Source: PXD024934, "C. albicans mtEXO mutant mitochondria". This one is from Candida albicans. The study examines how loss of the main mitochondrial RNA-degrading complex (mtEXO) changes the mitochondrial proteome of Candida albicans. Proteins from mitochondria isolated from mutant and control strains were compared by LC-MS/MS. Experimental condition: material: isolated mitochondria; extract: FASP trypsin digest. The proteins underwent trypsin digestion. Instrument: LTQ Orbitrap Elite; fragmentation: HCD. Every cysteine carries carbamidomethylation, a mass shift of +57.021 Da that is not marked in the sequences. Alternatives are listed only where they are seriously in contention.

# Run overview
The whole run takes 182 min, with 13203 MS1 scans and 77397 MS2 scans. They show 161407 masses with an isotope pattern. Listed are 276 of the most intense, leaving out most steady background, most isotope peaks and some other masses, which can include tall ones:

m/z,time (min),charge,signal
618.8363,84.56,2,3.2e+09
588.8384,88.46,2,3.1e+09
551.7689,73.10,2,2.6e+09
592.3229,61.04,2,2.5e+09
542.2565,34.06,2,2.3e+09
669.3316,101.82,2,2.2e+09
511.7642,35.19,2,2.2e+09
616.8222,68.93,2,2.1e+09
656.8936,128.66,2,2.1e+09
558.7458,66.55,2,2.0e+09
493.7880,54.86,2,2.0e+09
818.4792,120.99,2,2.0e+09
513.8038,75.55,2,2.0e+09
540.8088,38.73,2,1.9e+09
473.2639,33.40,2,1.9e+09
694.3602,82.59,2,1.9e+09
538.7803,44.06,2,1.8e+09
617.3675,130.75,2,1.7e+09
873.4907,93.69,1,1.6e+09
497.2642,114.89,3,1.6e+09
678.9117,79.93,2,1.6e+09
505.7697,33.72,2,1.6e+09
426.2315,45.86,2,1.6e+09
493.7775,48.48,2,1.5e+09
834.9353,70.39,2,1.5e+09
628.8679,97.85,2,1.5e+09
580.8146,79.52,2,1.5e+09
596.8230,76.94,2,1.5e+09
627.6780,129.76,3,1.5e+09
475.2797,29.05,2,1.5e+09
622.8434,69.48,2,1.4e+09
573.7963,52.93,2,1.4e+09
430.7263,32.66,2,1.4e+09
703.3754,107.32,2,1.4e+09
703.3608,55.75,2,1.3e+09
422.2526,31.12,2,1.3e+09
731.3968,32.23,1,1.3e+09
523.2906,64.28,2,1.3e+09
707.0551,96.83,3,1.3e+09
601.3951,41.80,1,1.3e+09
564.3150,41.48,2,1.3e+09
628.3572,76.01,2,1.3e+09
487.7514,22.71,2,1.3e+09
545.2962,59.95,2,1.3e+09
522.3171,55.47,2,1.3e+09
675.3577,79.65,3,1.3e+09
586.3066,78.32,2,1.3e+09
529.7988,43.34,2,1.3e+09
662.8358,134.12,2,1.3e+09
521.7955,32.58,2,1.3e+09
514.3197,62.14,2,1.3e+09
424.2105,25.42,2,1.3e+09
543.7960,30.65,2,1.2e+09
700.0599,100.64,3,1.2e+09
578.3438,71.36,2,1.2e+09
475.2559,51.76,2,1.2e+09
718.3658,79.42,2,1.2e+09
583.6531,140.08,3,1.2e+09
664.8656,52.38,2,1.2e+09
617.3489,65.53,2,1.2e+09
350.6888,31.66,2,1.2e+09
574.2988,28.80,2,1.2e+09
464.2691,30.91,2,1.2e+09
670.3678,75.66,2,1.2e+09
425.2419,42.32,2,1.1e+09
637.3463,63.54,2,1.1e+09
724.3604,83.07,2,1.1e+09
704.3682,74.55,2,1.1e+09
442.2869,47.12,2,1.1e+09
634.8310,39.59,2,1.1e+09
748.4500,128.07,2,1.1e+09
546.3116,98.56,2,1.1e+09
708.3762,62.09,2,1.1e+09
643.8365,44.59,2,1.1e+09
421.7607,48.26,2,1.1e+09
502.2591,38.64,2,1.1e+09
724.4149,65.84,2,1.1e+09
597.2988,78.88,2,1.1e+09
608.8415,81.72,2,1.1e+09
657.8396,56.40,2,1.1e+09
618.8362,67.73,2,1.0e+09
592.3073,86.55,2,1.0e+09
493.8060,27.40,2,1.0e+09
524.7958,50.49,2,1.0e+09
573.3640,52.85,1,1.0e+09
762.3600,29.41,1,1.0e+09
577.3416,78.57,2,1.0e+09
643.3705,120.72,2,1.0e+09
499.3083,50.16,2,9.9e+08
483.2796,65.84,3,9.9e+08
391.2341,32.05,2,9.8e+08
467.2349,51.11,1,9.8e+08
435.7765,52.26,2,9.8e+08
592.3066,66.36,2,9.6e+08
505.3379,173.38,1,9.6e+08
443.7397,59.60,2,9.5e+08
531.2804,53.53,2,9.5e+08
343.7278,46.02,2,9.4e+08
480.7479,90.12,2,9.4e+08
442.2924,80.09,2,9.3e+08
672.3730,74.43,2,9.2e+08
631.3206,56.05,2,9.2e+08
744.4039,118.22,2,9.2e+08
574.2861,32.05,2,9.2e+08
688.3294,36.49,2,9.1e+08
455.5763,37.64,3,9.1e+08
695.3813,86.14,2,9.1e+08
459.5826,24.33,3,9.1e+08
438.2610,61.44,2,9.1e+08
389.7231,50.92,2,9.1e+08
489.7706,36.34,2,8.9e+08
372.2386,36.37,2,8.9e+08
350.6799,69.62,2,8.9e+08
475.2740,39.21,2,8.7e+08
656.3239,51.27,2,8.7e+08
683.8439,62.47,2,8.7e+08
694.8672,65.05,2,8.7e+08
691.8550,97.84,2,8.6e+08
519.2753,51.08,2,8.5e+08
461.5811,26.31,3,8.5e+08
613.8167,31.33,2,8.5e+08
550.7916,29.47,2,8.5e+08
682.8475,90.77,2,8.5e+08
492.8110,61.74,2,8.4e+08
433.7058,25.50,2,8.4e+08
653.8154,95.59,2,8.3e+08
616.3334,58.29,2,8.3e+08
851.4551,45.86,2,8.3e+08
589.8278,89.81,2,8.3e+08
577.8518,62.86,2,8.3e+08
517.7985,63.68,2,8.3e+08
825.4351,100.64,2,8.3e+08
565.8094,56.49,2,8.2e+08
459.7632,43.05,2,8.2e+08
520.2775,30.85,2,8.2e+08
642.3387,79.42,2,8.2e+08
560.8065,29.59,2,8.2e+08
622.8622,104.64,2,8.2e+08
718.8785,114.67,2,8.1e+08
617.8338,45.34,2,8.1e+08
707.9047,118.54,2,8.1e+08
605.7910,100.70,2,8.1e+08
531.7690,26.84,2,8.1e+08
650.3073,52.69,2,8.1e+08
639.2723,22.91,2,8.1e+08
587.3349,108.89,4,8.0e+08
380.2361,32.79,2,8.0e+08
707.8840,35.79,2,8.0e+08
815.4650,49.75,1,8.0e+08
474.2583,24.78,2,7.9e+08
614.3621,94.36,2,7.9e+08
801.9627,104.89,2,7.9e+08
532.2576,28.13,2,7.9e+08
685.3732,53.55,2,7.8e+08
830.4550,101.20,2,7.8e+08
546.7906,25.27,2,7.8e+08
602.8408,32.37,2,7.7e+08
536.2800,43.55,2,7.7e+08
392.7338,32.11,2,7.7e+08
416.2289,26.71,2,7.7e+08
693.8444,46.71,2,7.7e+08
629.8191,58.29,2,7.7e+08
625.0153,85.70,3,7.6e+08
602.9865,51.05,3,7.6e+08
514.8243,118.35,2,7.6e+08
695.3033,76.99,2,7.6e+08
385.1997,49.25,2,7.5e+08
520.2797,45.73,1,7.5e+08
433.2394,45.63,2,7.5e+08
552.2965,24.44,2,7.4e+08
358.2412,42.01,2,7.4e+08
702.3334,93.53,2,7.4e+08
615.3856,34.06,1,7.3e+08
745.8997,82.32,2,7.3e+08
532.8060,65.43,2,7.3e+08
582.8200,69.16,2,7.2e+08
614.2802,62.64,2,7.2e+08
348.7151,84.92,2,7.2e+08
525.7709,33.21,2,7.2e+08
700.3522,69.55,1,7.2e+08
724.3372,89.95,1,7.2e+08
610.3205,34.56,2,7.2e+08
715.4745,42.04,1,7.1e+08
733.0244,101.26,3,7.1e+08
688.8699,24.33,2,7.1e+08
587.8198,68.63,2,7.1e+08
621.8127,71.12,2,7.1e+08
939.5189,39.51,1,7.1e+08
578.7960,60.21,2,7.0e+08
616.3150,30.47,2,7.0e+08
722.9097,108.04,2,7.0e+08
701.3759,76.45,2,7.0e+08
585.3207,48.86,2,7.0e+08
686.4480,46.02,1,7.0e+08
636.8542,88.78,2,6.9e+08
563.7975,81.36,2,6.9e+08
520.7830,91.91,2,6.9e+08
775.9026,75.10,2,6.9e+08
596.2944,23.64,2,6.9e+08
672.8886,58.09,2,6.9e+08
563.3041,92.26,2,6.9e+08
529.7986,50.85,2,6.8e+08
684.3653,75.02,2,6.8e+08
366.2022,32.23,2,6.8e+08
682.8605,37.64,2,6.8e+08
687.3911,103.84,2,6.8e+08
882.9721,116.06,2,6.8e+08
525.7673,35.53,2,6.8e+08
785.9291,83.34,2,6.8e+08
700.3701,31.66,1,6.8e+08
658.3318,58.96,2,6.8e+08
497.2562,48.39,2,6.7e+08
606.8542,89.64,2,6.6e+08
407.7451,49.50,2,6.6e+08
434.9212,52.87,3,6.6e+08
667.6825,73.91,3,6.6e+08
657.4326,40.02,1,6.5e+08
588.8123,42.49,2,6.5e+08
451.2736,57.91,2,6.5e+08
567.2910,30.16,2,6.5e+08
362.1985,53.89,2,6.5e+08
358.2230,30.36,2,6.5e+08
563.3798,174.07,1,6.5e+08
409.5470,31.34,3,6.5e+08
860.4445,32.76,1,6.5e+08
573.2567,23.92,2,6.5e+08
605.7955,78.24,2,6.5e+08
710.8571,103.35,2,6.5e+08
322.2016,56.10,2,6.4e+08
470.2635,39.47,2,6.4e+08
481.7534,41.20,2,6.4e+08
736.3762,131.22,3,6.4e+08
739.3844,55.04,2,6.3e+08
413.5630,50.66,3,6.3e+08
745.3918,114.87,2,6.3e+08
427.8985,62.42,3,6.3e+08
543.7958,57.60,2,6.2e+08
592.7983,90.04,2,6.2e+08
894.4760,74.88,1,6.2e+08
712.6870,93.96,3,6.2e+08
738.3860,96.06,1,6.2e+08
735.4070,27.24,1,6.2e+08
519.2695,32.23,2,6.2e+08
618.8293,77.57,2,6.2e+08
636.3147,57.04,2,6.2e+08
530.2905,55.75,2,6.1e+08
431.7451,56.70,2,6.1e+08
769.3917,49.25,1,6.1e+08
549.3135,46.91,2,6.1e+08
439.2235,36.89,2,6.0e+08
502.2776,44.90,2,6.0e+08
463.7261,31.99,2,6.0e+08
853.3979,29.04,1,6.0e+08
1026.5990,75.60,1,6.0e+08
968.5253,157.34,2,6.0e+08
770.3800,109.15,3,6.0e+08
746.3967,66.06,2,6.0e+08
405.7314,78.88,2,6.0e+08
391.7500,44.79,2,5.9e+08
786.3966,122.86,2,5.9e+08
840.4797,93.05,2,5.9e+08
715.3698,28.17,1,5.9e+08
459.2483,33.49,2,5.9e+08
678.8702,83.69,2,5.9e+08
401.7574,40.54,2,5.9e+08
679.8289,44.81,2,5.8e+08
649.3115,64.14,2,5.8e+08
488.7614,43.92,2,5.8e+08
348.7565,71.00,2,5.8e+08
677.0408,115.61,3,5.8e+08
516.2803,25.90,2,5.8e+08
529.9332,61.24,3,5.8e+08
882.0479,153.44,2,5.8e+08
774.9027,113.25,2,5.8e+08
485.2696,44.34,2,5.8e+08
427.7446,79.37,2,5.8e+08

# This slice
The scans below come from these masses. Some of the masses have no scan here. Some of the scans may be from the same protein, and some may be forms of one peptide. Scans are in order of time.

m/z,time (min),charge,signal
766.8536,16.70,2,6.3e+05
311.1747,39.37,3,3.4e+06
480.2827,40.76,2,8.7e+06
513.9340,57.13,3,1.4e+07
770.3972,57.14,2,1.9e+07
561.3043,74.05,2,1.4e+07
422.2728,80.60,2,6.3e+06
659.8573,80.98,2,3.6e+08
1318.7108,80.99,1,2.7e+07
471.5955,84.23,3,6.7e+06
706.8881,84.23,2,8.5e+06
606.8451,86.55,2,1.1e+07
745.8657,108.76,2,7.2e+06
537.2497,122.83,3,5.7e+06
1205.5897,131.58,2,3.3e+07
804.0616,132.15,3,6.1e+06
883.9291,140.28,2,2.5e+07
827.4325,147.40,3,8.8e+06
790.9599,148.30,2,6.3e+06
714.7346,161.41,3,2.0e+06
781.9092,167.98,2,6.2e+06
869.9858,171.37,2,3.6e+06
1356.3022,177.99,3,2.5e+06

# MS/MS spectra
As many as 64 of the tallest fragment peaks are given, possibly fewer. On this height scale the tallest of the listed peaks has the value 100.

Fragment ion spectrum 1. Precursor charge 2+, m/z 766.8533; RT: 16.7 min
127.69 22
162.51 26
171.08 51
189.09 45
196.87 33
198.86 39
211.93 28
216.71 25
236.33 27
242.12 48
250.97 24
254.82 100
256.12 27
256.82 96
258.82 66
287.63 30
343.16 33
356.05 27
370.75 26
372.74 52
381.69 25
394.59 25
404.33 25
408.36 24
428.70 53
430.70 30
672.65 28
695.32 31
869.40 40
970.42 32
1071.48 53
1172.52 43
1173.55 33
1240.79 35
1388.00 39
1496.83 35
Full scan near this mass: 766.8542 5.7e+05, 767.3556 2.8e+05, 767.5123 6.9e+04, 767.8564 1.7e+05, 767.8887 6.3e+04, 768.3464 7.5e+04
Top candidate: STATTTTSSSSSSEAK
Match probability: 0.90
Other possibilities: none found
From: Insulin-induced protein (INSIG) family protein (FOB64_000476, A0A8H6F5S1)
Fragment ions:
| m/z | ion |
|---|---|
| 695.32 | y7 |
| 869.40 | y9 |
| 970.42 | y10 |
| 1071.48 | y11 |
| 1172.52 | y12 |
| 189.09 | b2 |
| 171.08 | b2-18 |
| 242.12 | b3-18 |
| 343.16 | b4-18 |

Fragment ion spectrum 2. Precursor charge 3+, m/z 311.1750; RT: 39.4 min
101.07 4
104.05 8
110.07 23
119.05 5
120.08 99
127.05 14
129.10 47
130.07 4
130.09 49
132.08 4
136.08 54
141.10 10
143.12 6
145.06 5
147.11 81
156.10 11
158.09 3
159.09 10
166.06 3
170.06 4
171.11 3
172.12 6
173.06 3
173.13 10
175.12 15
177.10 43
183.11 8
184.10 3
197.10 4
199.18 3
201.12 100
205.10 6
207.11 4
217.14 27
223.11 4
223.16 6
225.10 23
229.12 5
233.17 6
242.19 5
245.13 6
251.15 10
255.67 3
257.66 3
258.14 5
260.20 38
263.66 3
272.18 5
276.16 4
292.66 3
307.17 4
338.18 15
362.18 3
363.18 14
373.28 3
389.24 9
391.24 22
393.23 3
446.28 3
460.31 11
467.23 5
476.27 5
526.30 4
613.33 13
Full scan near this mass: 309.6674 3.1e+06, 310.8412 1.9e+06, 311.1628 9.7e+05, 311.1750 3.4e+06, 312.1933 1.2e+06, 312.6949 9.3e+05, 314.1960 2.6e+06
Top candidate: LGFSHLEK picked at isotope +1
Match probability: 0.99
Other possibilities: none found
From: Serine/threonine-protein kinase PKH2 (PKH2, Q5A3P6)
Fragment ions:
| m/z | ion |
|---|---|
| 147.11 | y1 |
| 276.16 | y2 |
| 389.24 | y3 |
| 526.30 | y4 |
| 263.66 | y4^2+ |
| 613.33 | y5 |
| 307.17 | y5^2+ |
| 171.11 | b2 |
| 129.10 | y1-18 |
| 130.09 | y1-17 |
| 258.14 | y2-18 |
| 130.07 | y2-17^2+ |
| 143.12 | a2 |
| 338.18 | internal-SHL |
| 467.23 | internal-SHLE |
| 110.07 | immonium H |
| 120.08 | immonium F |

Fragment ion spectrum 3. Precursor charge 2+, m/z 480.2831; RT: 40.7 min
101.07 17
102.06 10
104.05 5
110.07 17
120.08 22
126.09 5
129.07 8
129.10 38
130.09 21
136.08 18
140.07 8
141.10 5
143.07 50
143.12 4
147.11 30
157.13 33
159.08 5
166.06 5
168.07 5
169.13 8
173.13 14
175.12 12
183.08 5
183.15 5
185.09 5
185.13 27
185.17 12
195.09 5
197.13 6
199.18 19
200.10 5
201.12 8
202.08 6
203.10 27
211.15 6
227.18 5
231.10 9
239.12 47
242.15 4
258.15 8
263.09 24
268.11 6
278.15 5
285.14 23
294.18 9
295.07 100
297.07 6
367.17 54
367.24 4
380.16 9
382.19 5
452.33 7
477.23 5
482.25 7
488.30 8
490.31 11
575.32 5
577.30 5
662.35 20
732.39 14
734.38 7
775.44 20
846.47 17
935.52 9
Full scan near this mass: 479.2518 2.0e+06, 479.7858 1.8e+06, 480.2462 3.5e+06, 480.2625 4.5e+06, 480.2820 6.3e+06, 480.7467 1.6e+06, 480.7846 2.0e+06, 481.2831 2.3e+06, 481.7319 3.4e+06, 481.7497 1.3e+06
Top candidate: IALSNSNLK
Match probability: 0.99
Other possibilities: none found
From: Insulin-induced protein (INSIG) family protein (FOB64_000476, A0A8H6F5S1)
Fragment ions:
| m/z | ion |
|---|---|
| 147.11 | y1 |
| 575.32 | y5 |
| 662.35 | y6 |
| 775.44 | y7 |
| 846.47 | y8 |
| 185.13 | b2 |
| 129.10 | y1-18 |
| 130.09 | y1-17 |
| 367.24 | b4-18 |
| 157.13 | a2 |

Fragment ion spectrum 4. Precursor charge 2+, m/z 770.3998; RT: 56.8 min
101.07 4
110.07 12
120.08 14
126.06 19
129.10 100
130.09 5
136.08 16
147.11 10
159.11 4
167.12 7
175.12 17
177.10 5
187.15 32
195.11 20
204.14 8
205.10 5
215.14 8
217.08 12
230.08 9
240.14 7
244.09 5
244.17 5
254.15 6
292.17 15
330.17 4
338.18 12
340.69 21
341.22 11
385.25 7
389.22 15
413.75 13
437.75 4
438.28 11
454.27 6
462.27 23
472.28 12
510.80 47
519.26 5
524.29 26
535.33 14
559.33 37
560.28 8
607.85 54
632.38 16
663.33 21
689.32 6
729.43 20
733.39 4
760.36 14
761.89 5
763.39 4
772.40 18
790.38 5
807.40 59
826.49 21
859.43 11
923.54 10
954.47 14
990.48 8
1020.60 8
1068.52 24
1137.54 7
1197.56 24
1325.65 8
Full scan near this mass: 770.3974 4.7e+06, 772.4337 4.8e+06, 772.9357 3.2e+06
Top candidate: TLKENFPADSVYR
Match probability: 0.99
Other possibilities: none found
From: NADH dehydrogenase [ubiquinone] 1 alpha subcomplex subunit MCI4 (MCI4, Q5A995)
Fragment ions:
| m/z | ion |
|---|---|
| 175.12 | y1 |
| 338.18 | y2 |
| 524.29 | y4 |
| 807.40 | y7 |
| 954.47 | y8 |
| 1068.52 | y9 |
| 1197.56 | y10 |
| 1325.65 | y11 |
| 663.33 | y11^2+ |
| 215.14 | b2 |
| 472.28 | b4 |
| 733.39 | b6 |
| 790.38 | y7-17 |
| 454.27 | b4-18 |
| 187.15 | a2 |
| 761.89 | parent-17^2+ |
| 519.26 | internal-KENF |
| 120.08 | immonium F |
| 136.08 | immonium Y |

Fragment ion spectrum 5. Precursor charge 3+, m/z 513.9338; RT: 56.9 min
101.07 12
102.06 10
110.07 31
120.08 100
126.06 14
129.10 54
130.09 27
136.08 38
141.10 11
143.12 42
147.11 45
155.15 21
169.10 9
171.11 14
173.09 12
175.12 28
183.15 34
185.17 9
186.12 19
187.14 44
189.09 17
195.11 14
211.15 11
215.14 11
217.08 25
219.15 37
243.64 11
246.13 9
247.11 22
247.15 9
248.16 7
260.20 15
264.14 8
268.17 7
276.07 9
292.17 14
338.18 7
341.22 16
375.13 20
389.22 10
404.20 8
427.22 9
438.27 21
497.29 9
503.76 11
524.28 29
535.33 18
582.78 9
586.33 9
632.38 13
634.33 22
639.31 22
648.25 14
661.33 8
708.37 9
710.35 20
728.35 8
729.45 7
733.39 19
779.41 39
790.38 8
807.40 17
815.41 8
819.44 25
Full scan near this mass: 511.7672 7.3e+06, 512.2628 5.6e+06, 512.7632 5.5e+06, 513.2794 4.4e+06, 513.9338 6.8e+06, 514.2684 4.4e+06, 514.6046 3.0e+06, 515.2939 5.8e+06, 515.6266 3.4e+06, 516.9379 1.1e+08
The same neutral mass as scan 4, in a different charge state and at about the same time. Shared peaks include that scan's b2, b6, y1, y2, y4 and y7.
Top candidate: TLKENFPADSVYR
Match probability: 0.99
Other possibilities: none found
From: NADH dehydrogenase [ubiquinone] 1 alpha subcomplex subunit MCI4 (MCI4, Q5A995)
Fragment ions:
| m/z | ion |
|---|---|
| 175.12 | y1 |
| 338.18 | y2 |
| 524.28 | y4 |
| 639.31 | y5 |
| 710.35 | y6 |
| 807.40 | y7 |
| 404.20 | y7^2+ |
| 215.14 | b2 |
| 586.33 | b5 |
| 733.39 | b6 |
| 790.38 | y7-17 |
| 187.14 | a2 |
| 102.06 | immonium E |
| 120.08 | immonium F |
| 136.08 | immonium Y |

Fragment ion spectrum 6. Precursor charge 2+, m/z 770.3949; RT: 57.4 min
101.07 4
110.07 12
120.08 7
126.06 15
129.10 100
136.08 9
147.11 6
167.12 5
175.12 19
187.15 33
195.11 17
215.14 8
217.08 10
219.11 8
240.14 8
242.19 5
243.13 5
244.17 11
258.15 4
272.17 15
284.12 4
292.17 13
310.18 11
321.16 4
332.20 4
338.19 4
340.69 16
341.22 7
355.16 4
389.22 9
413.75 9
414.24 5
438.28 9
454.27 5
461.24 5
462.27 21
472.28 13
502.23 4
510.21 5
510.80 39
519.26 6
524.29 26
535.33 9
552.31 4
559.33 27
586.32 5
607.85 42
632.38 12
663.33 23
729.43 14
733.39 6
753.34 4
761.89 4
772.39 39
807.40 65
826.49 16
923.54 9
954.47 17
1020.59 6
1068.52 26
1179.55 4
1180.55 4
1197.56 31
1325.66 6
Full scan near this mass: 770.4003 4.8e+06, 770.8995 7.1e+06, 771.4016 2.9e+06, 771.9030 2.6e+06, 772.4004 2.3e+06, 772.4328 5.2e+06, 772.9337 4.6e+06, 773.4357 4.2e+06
The same neutral mass as scan 5, in a different charge state and at about the same time. Shared peaks include scan 5's b2, b5, b6, y1, y2, y4 and y7.
Top candidate: TLKENFPADSVYR
Match probability: 0.99
Other possibilities: none found
From: NADH dehydrogenase [ubiquinone] 1 alpha subcomplex subunit MCI4 (MCI4, Q5A995)
Fragment ions:
| m/z | ion |
|---|---|
| 175.12 | y1 |
| 338.19 | y2 |
| 524.29 | y4 |
| 807.40 | y7 |
| 954.47 | y8 |
| 1068.52 | y9 |
| 1197.56 | y10 |
| 1325.66 | y11 |
| 663.33 | y11^2+ |
| 215.14 | b2 |
| 472.28 | b4 |
| 586.32 | b5 |
| 733.39 | b6 |
| 321.16 | y2-17 |
| 1179.55 | y10-18 |
| 454.27 | b4-18 |
| 187.15 | a2 |
| 761.89 | parent-17^2+ |
| 284.12 | internal-PAD |
| 519.26 | internal-KENF |
| 120.08 | immonium F |
| 136.08 | immonium Y |
| 1180.55 | y10-18 isotope |

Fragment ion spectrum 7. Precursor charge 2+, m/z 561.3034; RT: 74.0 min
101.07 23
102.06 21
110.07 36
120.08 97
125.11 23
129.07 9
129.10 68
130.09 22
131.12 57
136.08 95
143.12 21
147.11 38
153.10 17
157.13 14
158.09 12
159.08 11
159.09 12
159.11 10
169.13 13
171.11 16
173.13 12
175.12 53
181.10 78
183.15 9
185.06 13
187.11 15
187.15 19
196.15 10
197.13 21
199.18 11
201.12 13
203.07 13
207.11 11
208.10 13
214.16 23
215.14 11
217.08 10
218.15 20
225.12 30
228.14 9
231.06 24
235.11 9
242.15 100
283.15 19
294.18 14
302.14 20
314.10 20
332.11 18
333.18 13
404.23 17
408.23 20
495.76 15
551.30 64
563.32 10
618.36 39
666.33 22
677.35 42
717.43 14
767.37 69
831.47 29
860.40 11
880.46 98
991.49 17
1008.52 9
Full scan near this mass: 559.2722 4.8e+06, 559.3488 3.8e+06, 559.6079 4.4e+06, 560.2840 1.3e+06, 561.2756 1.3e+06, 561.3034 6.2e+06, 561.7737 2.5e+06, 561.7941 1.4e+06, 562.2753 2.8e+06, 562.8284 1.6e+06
Top candidate: IQITDFGTAR
Match probability: 0.99
Other possibilities: none found
From: Serine/threonine-protein kinase PKH2 (PKH2, Q5A3P6)
Fragment ions:
| m/z | ion |
|---|---|
| 175.12 | y1 |
| 404.23 | y4 |
| 551.30 | y5 |
| 666.33 | y6 |
| 767.37 | y7 |
| 880.46 | y8 |
| 1008.52 | y9 |
| 242.15 | b2 |
| 158.09 | y1-17 |
| 991.49 | y9-17 |
| 495.76 | y9-18^2+ |
| 225.12 | b2-17 |
| 214.16 | a2 |
| 101.07 | immonium Q |
| 120.08 | immonium F |

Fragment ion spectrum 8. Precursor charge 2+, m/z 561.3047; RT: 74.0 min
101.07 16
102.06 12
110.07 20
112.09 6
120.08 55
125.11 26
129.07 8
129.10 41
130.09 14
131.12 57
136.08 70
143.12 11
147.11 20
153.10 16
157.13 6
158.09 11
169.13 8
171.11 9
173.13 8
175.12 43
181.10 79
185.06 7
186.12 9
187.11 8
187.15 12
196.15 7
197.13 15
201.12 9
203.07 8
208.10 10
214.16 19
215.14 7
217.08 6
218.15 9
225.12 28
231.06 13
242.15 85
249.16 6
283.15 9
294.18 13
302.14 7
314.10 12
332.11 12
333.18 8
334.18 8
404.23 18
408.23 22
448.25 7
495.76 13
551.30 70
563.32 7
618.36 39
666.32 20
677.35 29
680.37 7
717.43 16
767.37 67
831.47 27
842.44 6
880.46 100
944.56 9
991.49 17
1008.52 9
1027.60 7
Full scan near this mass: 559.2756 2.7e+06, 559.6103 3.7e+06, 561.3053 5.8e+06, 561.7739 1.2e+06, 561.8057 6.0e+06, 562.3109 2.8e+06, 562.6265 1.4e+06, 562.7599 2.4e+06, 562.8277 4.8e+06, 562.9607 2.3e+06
The same precursor as scan 7 and at about the same time. Recurring here: that scan's b2, y1, y4, y5, y6, y7, y8 and y9.
Top candidate: IQITDFGTAR
Match probability: 0.99
Other possibilities: none found
From: Serine/threonine-protein kinase PKH2 (PKH2, Q5A3P6)
Fragment ions:
| m/z | ion |
|---|---|
| 175.12 | y1 |
| 404.23 | y4 |
| 551.30 | y5 |
| 666.32 | y6 |
| 767.37 | y7 |
| 880.46 | y8 |
| 1008.52 | y9 |
| 242.15 | b2 |
| 158.09 | y1-17 |
| 991.49 | y9-17 |
| 495.76 | y9-18^2+ |
| 225.12 | b2-17 |
| 214.16 | a2 |
| 187.15 | internal-IT-28 |
| 197.13 | internal-IT-18 |
| 215.14 | internal-IT |
| 217.08 | internal-TD |
| 101.07 | immonium Q |
| 112.09 | immonium R-17 |
| 120.08 | immonium F |

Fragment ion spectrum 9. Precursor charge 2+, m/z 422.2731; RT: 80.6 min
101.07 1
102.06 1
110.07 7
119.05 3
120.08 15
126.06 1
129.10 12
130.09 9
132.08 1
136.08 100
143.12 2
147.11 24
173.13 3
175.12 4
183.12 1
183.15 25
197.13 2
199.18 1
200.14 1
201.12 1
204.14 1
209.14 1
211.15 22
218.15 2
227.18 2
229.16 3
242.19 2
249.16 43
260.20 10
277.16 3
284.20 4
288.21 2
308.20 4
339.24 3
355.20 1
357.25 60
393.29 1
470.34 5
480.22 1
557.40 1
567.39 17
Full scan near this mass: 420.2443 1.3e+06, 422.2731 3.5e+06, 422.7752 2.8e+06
Top candidate: YLPLPLK
Match probability: 0.99
Other possibilities: none found
From: Insulin-induced protein (INSIG) family protein (FOB64_000476, A0A8H6F5S1)
Fragment ions:
| m/z | ion |
|---|---|
| 147.11 | y1 |
| 260.20 | y2 |
| 357.25 | y3 |
| 470.34 | y4 |
| 567.39 | y5 |
| 284.20 | y5^2+ |
| 277.16 | b2 |
| 129.10 | y1-18 |
| 130.09 | y1-17 |
| 242.19 | y2-18 |
| 339.24 | y3-18 |
| 249.16 | a2 |
| 183.15 | internal-LP-28 |
| 211.15 | internal-LP |
| 308.20 | internal-PLP |
| 136.08 | immonium Y |

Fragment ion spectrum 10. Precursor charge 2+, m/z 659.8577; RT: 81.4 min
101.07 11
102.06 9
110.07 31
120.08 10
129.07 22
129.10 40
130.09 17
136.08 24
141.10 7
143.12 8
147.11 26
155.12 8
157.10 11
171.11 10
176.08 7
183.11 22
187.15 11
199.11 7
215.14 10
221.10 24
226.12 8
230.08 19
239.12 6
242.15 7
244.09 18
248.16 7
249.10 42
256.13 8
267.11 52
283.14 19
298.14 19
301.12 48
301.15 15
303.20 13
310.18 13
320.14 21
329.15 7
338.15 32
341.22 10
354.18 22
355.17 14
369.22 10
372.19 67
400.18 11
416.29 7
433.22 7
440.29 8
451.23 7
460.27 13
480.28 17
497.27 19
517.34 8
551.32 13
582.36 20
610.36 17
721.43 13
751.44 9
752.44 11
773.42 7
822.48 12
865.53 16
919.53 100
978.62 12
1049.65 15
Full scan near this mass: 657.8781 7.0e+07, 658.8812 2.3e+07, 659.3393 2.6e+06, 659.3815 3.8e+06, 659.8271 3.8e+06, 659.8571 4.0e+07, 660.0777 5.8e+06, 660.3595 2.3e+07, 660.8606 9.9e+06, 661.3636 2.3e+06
Top candidate: AGDGVPTGLAGIYK
Match probability: 0.99
Other possibilities: none found
From: NADH dehydrogenase [ubiquinone] 1 alpha subcomplex subunit MCI4 (MCI4, Q5A995)
Fragment ions:
| m/z | ion |
|---|---|
| 147.11 | y1 |
| 310.18 | y2 |
| 480.28 | y4 |
| 551.32 | y5 |
| 721.43 | y7 |
| 822.48 | y8 |
| 919.53 | y9 |
| 460.27 | y9^2+ |
| 129.07 | b2 |
| 244.09 | b3 |
| 301.12 | b4 |
| 400.18 | b5 |
| 129.10 | y1-18 |
| 130.09 | y1-17 |
| 101.07 | a2 |
| 372.19 | a5 |
| 230.08 | internal-GDG |
| 242.15 | internal-GLA |
| 256.13 | internal-PTG |
| 329.15 | internal-GDGV |
| 369.22 | internal-PTGL |
| 497.27 | internal-PTGLAG |
| 136.08 | immonium Y |

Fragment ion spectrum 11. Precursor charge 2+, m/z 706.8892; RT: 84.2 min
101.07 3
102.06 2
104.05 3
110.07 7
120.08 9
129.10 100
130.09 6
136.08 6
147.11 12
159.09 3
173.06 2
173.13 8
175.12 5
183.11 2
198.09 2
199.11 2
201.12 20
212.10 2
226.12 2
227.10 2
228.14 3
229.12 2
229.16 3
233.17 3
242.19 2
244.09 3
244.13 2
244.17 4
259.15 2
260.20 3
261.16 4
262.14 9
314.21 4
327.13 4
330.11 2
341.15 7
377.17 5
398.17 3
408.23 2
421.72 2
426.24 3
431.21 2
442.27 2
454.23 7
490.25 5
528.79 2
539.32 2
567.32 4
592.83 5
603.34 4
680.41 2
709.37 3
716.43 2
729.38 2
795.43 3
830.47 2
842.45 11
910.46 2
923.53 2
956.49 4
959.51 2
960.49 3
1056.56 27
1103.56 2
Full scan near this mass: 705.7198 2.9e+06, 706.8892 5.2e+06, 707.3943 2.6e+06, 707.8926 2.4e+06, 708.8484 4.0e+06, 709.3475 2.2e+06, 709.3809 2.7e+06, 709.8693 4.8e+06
Top candidate: DLKPENILLDDK
Match probability: 0.99
Other possibilities: none found
From: Serine/threonine-protein kinase PKH2 (PKH2, Q5A3P6)
Fragment ions:
| m/z | ion |
|---|---|
| 147.11 | y1 |
| 262.14 | y2 |
| 377.17 | y3 |
| 490.25 | y4 |
| 603.34 | y5 |
| 716.43 | y6 |
| 830.47 | y7 |
| 959.51 | y8 |
| 1056.56 | y9 |
| 528.79 | y9^2+ |
| 592.83 | y10^2+ |
| 229.12 | b2 |
| 923.53 | b8 |
| 129.10 | y1-18 |
| 130.09 | y1-17 |
| 244.13 | y2-18 |
| 567.32 | b10-18^2+ |
| 201.12 | a2 |
| 341.15 | internal-PEN |
| 454.23 | internal-PENI |
| 102.06 | immonium E |

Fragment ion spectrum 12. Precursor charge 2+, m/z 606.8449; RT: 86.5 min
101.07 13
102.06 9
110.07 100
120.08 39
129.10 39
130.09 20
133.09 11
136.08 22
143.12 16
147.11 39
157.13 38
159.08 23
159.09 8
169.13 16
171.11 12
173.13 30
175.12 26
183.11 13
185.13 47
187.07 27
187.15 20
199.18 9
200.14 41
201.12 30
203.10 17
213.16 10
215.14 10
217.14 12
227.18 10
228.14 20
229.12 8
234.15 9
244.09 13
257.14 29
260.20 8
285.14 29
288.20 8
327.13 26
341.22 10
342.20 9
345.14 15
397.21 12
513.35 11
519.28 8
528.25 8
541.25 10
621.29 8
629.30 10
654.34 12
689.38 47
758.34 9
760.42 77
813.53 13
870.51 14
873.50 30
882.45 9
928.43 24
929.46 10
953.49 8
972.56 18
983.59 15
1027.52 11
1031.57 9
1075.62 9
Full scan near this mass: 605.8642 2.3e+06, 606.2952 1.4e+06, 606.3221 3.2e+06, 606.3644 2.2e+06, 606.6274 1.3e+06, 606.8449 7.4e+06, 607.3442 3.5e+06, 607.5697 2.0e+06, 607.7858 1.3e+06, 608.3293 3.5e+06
Top candidate: HFGAQILDAIK
Match probability: 0.99
Other possibilities: none found
From: Serine/threonine-protein kinase PKH2 (PKH2, Q5A3P6)
Fragment ions:
| m/z | ion |
|---|---|
| 147.11 | y1 |
| 260.20 | y2 |
| 1075.62 | y10 |
| 285.14 | b2 |
| 541.25 | b5 |
| 654.34 | b6 |
| 882.45 | b8 |
| 953.49 | b9 |
| 129.10 | y1-18 |
| 130.09 | y1-17 |
| 257.14 | a2 |
| 342.20 | internal-ILD |
| 101.07 | immonium Q |
| 110.07 | immonium H |
| 120.08 | immonium F |
Probably co-isolated: LAVGLETMYSK, charge 2, m/z 606.32; its peaks: b2 185.13, y2 234.15, b4 341.22, y3 397.21, y4 528.25, y5 629.30, y6 758.34, y9 1027.52

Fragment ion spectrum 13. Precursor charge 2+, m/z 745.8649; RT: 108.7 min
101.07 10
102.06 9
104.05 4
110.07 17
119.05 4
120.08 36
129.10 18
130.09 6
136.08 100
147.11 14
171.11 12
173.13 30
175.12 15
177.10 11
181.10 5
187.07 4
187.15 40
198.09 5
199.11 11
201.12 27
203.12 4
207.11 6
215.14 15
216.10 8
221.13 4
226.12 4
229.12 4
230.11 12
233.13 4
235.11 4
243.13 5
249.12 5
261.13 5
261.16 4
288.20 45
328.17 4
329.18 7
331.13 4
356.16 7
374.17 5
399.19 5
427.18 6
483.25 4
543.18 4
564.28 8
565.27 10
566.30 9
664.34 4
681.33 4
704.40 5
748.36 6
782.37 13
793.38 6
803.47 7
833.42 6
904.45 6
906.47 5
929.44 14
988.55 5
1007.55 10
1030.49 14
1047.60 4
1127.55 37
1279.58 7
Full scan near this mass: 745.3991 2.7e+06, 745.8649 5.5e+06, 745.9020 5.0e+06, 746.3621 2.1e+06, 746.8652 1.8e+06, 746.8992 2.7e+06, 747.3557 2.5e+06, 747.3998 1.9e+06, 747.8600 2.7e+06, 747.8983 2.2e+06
Top candidate: SLYPTFTDYDIR
Match probability: 0.99
Other possibilities: none found
From: Casein kinase II subunit alpha (CKA1, A0A1D8PUA2)
Fragment ions:
| m/z | ion |
|---|---|
| 175.12 | y1 |
| 288.20 | y2 |
| 566.30 | y4 |
| 681.33 | y5 |
| 782.37 | y6 |
| 929.44 | y7 |
| 1030.49 | y8 |
| 1127.55 | y9 |
| 564.28 | y9^2+ |
| 201.12 | b2 |
| 173.13 | a2 |
| 171.11 | internal-PT-28 |
| 181.10 | internal-PT-18 |
| 199.11 | internal-PT |
| 221.13 | internal-TF-28 |
| 229.12 | internal-DI |
| 233.13 | internal-YP-28 |
| 249.12 | internal-TF |
| 261.13 | internal-YP |
| 120.08 | immonium F |
| 136.08 | immonium Y |
Probably co-isolated: QSDIMIVAGTLTNK, charge 2, m/z 745.90; its peaks: y1 147.11, b2 216.10, y2 261.16, b3 331.13, y7 704.40, y8 803.47, y10 1047.60

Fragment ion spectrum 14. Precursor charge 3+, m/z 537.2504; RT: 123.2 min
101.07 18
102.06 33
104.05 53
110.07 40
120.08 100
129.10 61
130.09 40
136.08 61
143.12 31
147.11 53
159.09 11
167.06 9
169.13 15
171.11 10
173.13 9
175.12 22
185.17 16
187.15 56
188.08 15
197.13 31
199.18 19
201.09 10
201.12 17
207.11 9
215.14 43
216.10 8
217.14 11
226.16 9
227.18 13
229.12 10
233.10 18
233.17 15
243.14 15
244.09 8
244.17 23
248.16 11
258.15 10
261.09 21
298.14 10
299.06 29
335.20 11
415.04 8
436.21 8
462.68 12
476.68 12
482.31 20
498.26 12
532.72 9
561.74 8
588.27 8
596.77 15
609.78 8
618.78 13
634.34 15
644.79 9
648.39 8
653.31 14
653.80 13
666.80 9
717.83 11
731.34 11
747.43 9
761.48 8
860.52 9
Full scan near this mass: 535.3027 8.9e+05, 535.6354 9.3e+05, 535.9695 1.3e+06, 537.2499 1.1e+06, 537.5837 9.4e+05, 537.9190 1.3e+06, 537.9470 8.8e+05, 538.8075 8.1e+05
Top candidate: no reliable match

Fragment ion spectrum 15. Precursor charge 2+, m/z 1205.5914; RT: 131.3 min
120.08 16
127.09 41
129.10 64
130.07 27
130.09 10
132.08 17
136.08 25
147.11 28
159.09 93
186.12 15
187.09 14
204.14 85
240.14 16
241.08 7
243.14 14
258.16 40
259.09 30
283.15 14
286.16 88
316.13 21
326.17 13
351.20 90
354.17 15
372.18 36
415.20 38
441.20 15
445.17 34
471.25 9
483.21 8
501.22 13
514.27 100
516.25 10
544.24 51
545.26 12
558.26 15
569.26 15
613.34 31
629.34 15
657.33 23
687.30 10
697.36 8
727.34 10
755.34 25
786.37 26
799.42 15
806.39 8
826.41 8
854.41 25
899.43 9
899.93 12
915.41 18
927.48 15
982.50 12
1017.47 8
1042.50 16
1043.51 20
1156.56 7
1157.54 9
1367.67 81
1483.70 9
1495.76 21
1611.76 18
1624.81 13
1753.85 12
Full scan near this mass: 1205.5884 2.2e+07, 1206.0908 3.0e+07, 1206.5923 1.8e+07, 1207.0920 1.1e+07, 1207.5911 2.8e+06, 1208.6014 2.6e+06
Top candidate: VWEELEEKPLDDQWVYFGK
Match probability: 0.99
Other possibilities: none found
From: NADH dehydrogenase [ubiquinone] 1 alpha subcomplex subunit MCI4 (MCI4, Q5A995)
Fragment ions:
| m/z | ion |
|---|---|
| 147.11 | y1 |
| 204.14 | y2 |
| 351.20 | y3 |
| 514.27 | y4 |
| 613.34 | y5 |
| 799.42 | y6 |
| 927.48 | y7 |
| 1042.50 | y8 |
| 1157.54 | y9 |
| 1367.67 | y11 |
| 1495.76 | y12 |
| 1624.81 | y13 |
| 1753.85 | y14 |
| 286.16 | b2 |
| 415.20 | b3 |
| 544.24 | b4 |
| 657.33 | b5 |
| 786.37 | b6 |
| 915.41 | b7 |
| 1043.51 | b8 |
| 1483.70 | b12 |
| 1611.76 | b13 |
| 806.39 | b13^2+ |
| 899.43 | b14^2+ |
| 129.10 | y1-18 |
| 130.09 | y1-17 |
| 186.12 | y2-18 |
| 258.16 | a2 |
| 629.34 | a5 |
| 241.08 | internal-EE-18 |
| 243.14 | internal-EL |
| 259.09 | internal-EE |
| 316.13 | internal-WE |
| 326.17 | internal-PLD |
| 354.17 | internal-EEL-18 |
| 372.18 | internal-EEL |
| 441.20 | internal-PLDD |
| 445.17 | internal-WEE |
| 501.22 | internal-EELE |
| 558.26 | internal-WEEL |
| 569.26 | internal-PLDDQ |
| 755.34 | internal-PLDDQW |
| 120.08 | immonium F |
| 136.08 | immonium Y |
| 159.09 | immonium W |
| 899.93 | b14^2+ isotope |

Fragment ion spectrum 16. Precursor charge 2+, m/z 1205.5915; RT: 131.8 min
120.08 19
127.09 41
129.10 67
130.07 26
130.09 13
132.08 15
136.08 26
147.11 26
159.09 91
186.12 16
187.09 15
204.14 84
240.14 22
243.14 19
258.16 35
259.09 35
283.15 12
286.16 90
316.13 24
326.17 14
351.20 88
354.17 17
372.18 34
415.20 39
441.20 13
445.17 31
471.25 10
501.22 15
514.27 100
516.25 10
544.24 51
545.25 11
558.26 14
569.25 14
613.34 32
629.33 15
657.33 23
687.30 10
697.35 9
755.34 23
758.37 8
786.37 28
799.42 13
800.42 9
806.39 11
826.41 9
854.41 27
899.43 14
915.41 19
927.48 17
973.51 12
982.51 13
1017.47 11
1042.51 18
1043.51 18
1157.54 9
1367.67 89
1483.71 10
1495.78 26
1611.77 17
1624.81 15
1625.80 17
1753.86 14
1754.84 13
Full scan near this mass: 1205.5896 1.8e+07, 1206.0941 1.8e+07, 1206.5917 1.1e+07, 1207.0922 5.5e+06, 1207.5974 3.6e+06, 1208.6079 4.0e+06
Same precursor as scan 15. Recurring here: that scan's y6, y7, y8, y9, y11, y12, y13 and y14.
Top candidate: VWEELEEKPLDDQWVYFGK
Match probability: 0.99
Other possibilities: none found
From: NADH dehydrogenase [ubiquinone] 1 alpha subcomplex subunit MCI4 (MCI4, Q5A995)
Fragment ions:
| m/z | ion |
|---|---|
| 147.11 | y1 |
| 204.14 | y2 |
| 351.20 | y3 |
| 514.27 | y4 |
| 613.34 | y5 |
| 799.42 | y6 |
| 927.48 | y7 |
| 1042.51 | y8 |
| 1157.54 | y9 |
| 1367.67 | y11 |
| 1495.78 | y12 |
| 1624.81 | y13 |
| 1753.86 | y14 |
| 286.16 | b2 |
| 415.20 | b3 |
| 544.24 | b4 |
| 657.33 | b5 |
| 786.37 | b6 |
| 915.41 | b7 |
| 1043.51 | b8 |
| 1483.71 | b12 |
| 1611.77 | b13 |
| 806.39 | b13^2+ |
| 899.43 | b14^2+ |
| 129.10 | y1-18 |
| 130.09 | y1-17 |
| 186.12 | y2-18 |
| 258.16 | a2 |
| 629.33 | a5 |
| 758.37 | a6 |
| 243.14 | internal-EL |
| 259.09 | internal-EE |
| 316.13 | internal-WE |
| 326.17 | internal-PLD |
| 354.17 | internal-EEL-18 |
| 372.18 | internal-EEL |
| 441.20 | internal-PLDD |
| 445.17 | internal-WEE |
| 501.22 | internal-EELE |
| 558.26 | internal-WEEL |
| 755.34 | internal-PLDDQW |
| 120.08 | immonium F |
| 136.08 | immonium Y |
| 159.09 | immonium W |
| 1625.80 | y13 isotope |

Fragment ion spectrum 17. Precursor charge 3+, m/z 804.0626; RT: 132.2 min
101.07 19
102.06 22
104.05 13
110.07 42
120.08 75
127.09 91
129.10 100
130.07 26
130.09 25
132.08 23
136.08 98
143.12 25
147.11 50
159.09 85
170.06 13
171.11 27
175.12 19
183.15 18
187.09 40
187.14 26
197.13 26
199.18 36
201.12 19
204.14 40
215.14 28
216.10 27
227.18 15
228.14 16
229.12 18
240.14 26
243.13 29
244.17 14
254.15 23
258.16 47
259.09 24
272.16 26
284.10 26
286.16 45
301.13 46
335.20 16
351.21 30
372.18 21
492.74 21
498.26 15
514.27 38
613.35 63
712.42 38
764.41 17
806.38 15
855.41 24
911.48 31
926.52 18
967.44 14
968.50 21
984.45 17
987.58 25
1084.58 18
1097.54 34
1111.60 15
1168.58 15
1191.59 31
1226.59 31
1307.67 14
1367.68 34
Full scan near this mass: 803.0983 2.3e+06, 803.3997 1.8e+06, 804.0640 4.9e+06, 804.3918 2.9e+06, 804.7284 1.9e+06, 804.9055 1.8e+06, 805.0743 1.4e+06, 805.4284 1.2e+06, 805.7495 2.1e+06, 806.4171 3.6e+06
The same neutral mass as scan 15, in a different charge state. Shared peaks include that scan's b2, b13^2+, y1, y2, y3, y4 and y11.
Top candidate: VWEELEEKPLDDQWVYFGK
Match probability: 0.90
Other possibilities: none found
From: NADH dehydrogenase [ubiquinone] 1 alpha subcomplex subunit MCI4 (MCI4, Q5A995)
Fragment ions:
| m/z | ion |
|---|---|
| 147.11 | y1 |
| 204.14 | y2 |
| 351.21 | y3 |
| 514.27 | y4 |
| 1367.68 | y11 |
| 286.16 | b2 |
| 806.38 | b13^2+ |
| 129.10 | y1-18 |
| 130.09 | y1-17 |
| 258.16 | a2 |
| 372.18 | internal-EEL |
| 101.07 | immonium Q |
| 102.06 | immonium E |
| 120.08 | immonium F |
| 136.08 | immonium Y |
| 159.09 | immonium W |

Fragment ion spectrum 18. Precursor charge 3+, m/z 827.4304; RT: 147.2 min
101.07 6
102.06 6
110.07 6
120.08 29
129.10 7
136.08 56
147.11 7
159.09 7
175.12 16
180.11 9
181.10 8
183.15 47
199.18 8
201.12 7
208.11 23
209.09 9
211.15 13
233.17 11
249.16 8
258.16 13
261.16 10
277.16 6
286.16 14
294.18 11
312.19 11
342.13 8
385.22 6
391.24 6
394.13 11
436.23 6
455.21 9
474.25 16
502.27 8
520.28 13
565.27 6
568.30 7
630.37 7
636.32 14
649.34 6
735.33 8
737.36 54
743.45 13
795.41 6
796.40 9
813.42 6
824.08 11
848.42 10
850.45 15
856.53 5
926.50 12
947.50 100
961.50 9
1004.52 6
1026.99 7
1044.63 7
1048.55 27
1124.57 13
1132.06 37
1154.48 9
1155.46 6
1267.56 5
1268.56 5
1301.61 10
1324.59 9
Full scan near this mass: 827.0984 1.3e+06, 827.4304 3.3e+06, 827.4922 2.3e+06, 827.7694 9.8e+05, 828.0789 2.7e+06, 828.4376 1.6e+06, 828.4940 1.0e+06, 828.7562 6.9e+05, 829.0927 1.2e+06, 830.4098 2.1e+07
Top candidate: LLSSNPNPSSSTSYSTLINDLIR picked at isotope +1
Match probability: 0.45
Other possibilities: KMIEIMQREVSNCTLAQLTSK 0.05; LLSSN(deam)PNPSSSTSYSTLINDLIR 0.05; LLSSNPN(deam)PSSSTSYSTLINDLIR 0.05; another sequence or form 0.40
From: Insulin-induced protein (INSIG) family protein (FOB64_000476, A0A8H6F5S1), if the peptide is right
Fragment ions under the best match:
| m/z | ion |
|---|---|
| 175.12 | y1 |
| 630.37 | y5 |
| 743.45 | y6 |
| 856.53 | y7 |
| 199.18 | a2 |
| 136.08 | immonium Y |

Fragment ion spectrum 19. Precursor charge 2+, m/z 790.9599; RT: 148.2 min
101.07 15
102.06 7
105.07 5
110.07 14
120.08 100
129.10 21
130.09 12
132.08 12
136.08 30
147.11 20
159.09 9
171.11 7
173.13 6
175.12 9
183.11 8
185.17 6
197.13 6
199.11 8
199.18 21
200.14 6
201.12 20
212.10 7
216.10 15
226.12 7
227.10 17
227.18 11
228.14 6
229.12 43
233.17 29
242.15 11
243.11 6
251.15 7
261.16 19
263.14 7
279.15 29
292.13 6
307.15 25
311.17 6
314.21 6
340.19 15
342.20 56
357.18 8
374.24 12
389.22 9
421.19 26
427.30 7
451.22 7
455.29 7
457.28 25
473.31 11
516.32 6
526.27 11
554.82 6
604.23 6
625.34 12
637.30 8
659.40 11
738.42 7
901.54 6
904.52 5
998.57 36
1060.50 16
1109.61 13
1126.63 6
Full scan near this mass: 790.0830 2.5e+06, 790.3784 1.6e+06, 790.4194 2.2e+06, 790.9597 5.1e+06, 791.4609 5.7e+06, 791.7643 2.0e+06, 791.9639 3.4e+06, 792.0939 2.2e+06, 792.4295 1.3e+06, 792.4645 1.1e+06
Top candidate: LDLIQPEIWVLNK
Match probability: 0.99
Other possibilities: none found
From: Aspartic endopeptidase (YPS7, Q5AH56)
Fragment ions:
| m/z | ion |
|---|---|
| 147.11 | y1 |
| 261.16 | y2 |
| 374.24 | y3 |
| 473.31 | y4 |
| 659.40 | y5 |
| 998.57 | y8 |
| 1126.63 | y9 |
| 229.12 | b2 |
| 342.20 | b3 |
| 455.29 | b4 |
| 129.10 | y1-18 |
| 130.09 | y1-17 |
| 1109.61 | y9-17 |
| 554.82 | y9-18^2+ |
| 904.52 | b8-18 |
| 201.12 | a2 |
| 314.21 | a3 |
| 427.30 | a4 |
| 340.19 | internal-PEI |
| 526.27 | internal-PEIW |
| 625.34 | internal-PEIWV |
| 738.42 | internal-PEIWVL |
| 101.07 | immonium Q |
| 102.06 | immonium E |
| 159.09 | immonium W |

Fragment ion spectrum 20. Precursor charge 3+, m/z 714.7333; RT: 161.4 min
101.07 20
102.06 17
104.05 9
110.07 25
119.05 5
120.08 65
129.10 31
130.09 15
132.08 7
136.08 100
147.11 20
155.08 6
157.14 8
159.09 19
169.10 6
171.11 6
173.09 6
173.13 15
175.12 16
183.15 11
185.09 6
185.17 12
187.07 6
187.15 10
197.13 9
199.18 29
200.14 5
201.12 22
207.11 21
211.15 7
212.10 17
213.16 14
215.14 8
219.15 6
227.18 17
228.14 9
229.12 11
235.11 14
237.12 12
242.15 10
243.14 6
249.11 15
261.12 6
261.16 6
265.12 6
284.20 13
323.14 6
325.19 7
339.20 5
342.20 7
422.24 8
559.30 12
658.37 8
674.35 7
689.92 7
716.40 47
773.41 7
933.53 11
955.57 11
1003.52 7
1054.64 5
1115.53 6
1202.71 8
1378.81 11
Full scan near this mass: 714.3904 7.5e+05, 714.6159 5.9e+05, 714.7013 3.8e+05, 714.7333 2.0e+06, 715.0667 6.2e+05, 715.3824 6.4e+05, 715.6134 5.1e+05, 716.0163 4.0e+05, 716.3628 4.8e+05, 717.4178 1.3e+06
Top candidate: unassigned

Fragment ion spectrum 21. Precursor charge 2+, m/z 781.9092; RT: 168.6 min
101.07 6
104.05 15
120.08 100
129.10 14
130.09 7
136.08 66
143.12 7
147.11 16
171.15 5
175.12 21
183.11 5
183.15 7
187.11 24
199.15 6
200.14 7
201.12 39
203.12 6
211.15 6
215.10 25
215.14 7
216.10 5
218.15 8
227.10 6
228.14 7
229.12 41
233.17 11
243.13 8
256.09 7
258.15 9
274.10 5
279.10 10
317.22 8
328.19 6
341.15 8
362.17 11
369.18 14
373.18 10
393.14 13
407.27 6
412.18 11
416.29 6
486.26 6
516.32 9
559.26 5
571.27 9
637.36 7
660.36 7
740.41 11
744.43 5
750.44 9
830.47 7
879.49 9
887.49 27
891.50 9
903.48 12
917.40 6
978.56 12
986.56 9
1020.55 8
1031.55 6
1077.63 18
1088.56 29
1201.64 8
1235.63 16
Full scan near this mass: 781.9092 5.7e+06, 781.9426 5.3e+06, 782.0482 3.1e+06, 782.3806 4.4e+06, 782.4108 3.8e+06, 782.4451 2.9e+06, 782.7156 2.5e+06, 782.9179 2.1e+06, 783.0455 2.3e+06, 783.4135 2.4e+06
Top candidate: DLVSQEFLDLIDR
Match probability: 0.95
Other possibilities: none found
From: Casein kinase II subunit alpha (CKA1, A0A1D8PUA2)
Fragment ions:
| m/z | ion |
|---|---|
| 175.12 | y1 |
| 516.32 | y4 |
| 744.43 | y6 |
| 891.50 | y7 |
| 1020.55 | y8 |
| 1235.63 | y10 |
| 229.12 | b2 |
| 328.19 | b3 |
| 201.12 | a2 |
| 101.07 | immonium Q |
| 120.08 | immonium F |
Probably co-isolated: YDNLPENAFYMVGGIEDVVAK, charge 3, m/z 782.05; its peaks: y1 147.11, y2 218.15, b2 279.10, y3 317.22, b3 393.14, y4 416.29, y6 660.36, y8 830.47, y9 887.49, b8 917.40, y10 986.56

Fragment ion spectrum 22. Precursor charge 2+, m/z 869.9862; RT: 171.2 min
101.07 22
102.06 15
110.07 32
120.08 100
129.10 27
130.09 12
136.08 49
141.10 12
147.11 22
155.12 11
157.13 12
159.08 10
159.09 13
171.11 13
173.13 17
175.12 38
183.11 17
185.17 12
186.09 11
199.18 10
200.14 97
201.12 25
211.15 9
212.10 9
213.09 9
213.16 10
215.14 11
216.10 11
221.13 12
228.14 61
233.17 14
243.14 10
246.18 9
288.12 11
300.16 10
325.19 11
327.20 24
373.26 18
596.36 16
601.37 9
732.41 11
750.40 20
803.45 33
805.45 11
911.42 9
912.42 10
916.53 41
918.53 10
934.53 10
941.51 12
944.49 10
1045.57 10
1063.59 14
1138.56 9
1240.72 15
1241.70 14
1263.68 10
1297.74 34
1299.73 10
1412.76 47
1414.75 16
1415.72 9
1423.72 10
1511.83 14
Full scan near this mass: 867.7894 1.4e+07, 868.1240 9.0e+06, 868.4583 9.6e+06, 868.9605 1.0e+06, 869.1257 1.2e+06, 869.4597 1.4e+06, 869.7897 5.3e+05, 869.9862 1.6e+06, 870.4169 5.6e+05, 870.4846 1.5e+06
Top candidate: NLVDGPNIIAMLDVVR
Match probability: 0.99
Other possibilities: none found
From: Casein kinase II subunit alpha (CKA1, A0A1D8PUA2)
Fragment ions:
| m/z | ion |
|---|---|
| 175.12 | y1 |
| 373.26 | y3 |
| 601.37 | y5 |
| 732.41 | y6 |
| 803.45 | y7 |
| 916.53 | y8 |
| 1240.72 | y11 |
| 1297.74 | y12 |
| 1412.76 | y13 |
| 1511.83 | y14 |
| 228.14 | b2 |
| 327.20 | b3 |
| 200.14 | a2 |
| 325.19 | internal-PNI |

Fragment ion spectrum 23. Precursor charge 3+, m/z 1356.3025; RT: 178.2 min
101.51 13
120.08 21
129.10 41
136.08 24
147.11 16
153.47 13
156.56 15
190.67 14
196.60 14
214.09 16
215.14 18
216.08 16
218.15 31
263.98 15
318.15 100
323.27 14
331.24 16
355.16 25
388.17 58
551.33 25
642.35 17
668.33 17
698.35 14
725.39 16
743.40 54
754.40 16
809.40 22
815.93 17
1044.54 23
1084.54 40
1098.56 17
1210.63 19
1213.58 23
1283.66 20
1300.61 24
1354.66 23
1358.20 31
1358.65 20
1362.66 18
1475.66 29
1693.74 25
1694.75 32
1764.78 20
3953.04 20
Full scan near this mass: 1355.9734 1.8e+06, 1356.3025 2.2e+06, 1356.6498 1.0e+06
Top candidate: DENERASIHSKSAPISISSHPEDLDDENMGSNNSAALK picked at isotope +1
Match probability: 0.55
Other possibilities: another sequence or form 0.45
From: Restriction of telomere capping protein 1 (RTC1, Q5ACL4), if the peptide is right
Fragment ions:
| m/z | ion |
|---|---|
| 147.11 | y1 |
| 331.24 | y3 |
| 1693.74 | y16 |
| 1354.66 | b12 |
| 1358.65 | b25^2+ |
| 129.10 | y1-18 |
| 809.40 | b15-18^2+ |
| 1694.75 | y16 isotope |

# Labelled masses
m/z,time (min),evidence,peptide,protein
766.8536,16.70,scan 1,STATTTTSSSSSSEAK,Insulin-induced protein (INSIG) family protein (A0A8H6F5S1)
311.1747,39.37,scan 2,LGFSHLEK picked at isotope +1,PKH2
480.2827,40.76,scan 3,IALSNSNLK,Insulin-induced protein (INSIG) family protein (A0A8H6F5S1)
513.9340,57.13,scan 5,TLKENFPADSVYR,MCI4
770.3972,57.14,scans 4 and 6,TLKENFPADSVYR,MCI4
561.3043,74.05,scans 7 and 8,IQITDFGTAR,PKH2
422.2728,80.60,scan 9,YLPLPLK,Insulin-induced protein (INSIG) family protein (A0A8H6F5S1)
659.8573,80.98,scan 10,AGDGVPTGLAGIYK,MCI4
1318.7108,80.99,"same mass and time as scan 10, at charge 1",AGDGVPTGLAGIYK,MCI4
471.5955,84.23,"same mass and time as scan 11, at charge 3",DLKPENILLDDK,PKH2
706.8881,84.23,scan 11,DLKPENILLDDK,PKH2
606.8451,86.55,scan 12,HFGAQILDAIK,PKH2
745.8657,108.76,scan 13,SLYPTFTDYDIR,CKA1
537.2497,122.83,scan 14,unassigned,-
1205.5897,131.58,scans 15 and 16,VWEELEEKPLDDQWVYFGK,MCI4
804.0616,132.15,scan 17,VWEELEEKPLDDQWVYFGK,MCI4
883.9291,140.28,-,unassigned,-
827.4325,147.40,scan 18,LLSSNPNPSSSTSYSTLINDLIR picked at isotope +1 (only a guess),"Insulin-induced protein (INSIG) family protein (A0A8H6F5S1), if the peptide is right"
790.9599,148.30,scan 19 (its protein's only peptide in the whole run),LDLIQPEIWVLNK,YPS7 (rests on one peptide)
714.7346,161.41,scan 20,unassigned,-
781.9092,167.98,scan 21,DLVSQEFLDLIDR,CKA1
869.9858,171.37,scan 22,NLVDGPNIIAMLDVVR,CKA1
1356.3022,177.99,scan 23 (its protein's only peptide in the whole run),DENERASIHSKSAPISISSHPEDLDDENMGSNNSAALK picked at isotope +1 (uncertain),"RTC1, if the peptide is right (rests on one peptide)"

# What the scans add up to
- Scans 1, 3 and 9: 3 peptides of Insulin-induced protein (INSIG) family protein (FOB64_000476, A0A8H6F5S1). These scans cover residues 7-15, 86-101 and 111-117 of its 295 residues. Scan 18 may belong here too.
- Scans 2, 7, 8, 11 and 12: 4 peptides of Serine/threonine-protein kinase PKH2 (PKH2, Q5A3P6). These scans cover residues 343-353, 364-375, 378-387 and 829-836 of its 947 residues.
- Scans 4, 5, 6, 10, 15, 16 and 17: 3 peptides of NADH dehydrogenase [ubiquinone] 1 alpha subcomplex subunit MCI4 (MCI4, Q5A995). These scans cover residues 22-35, 53-65 and 119-137 of its 139 residues.
- Scans 13, 21 and 22: 3 peptides of Casein kinase II subunit alpha (CKA1, A0A1D8PUA2). These scans cover residues 91-106, 127-138 and 294-306 of its 335 residues.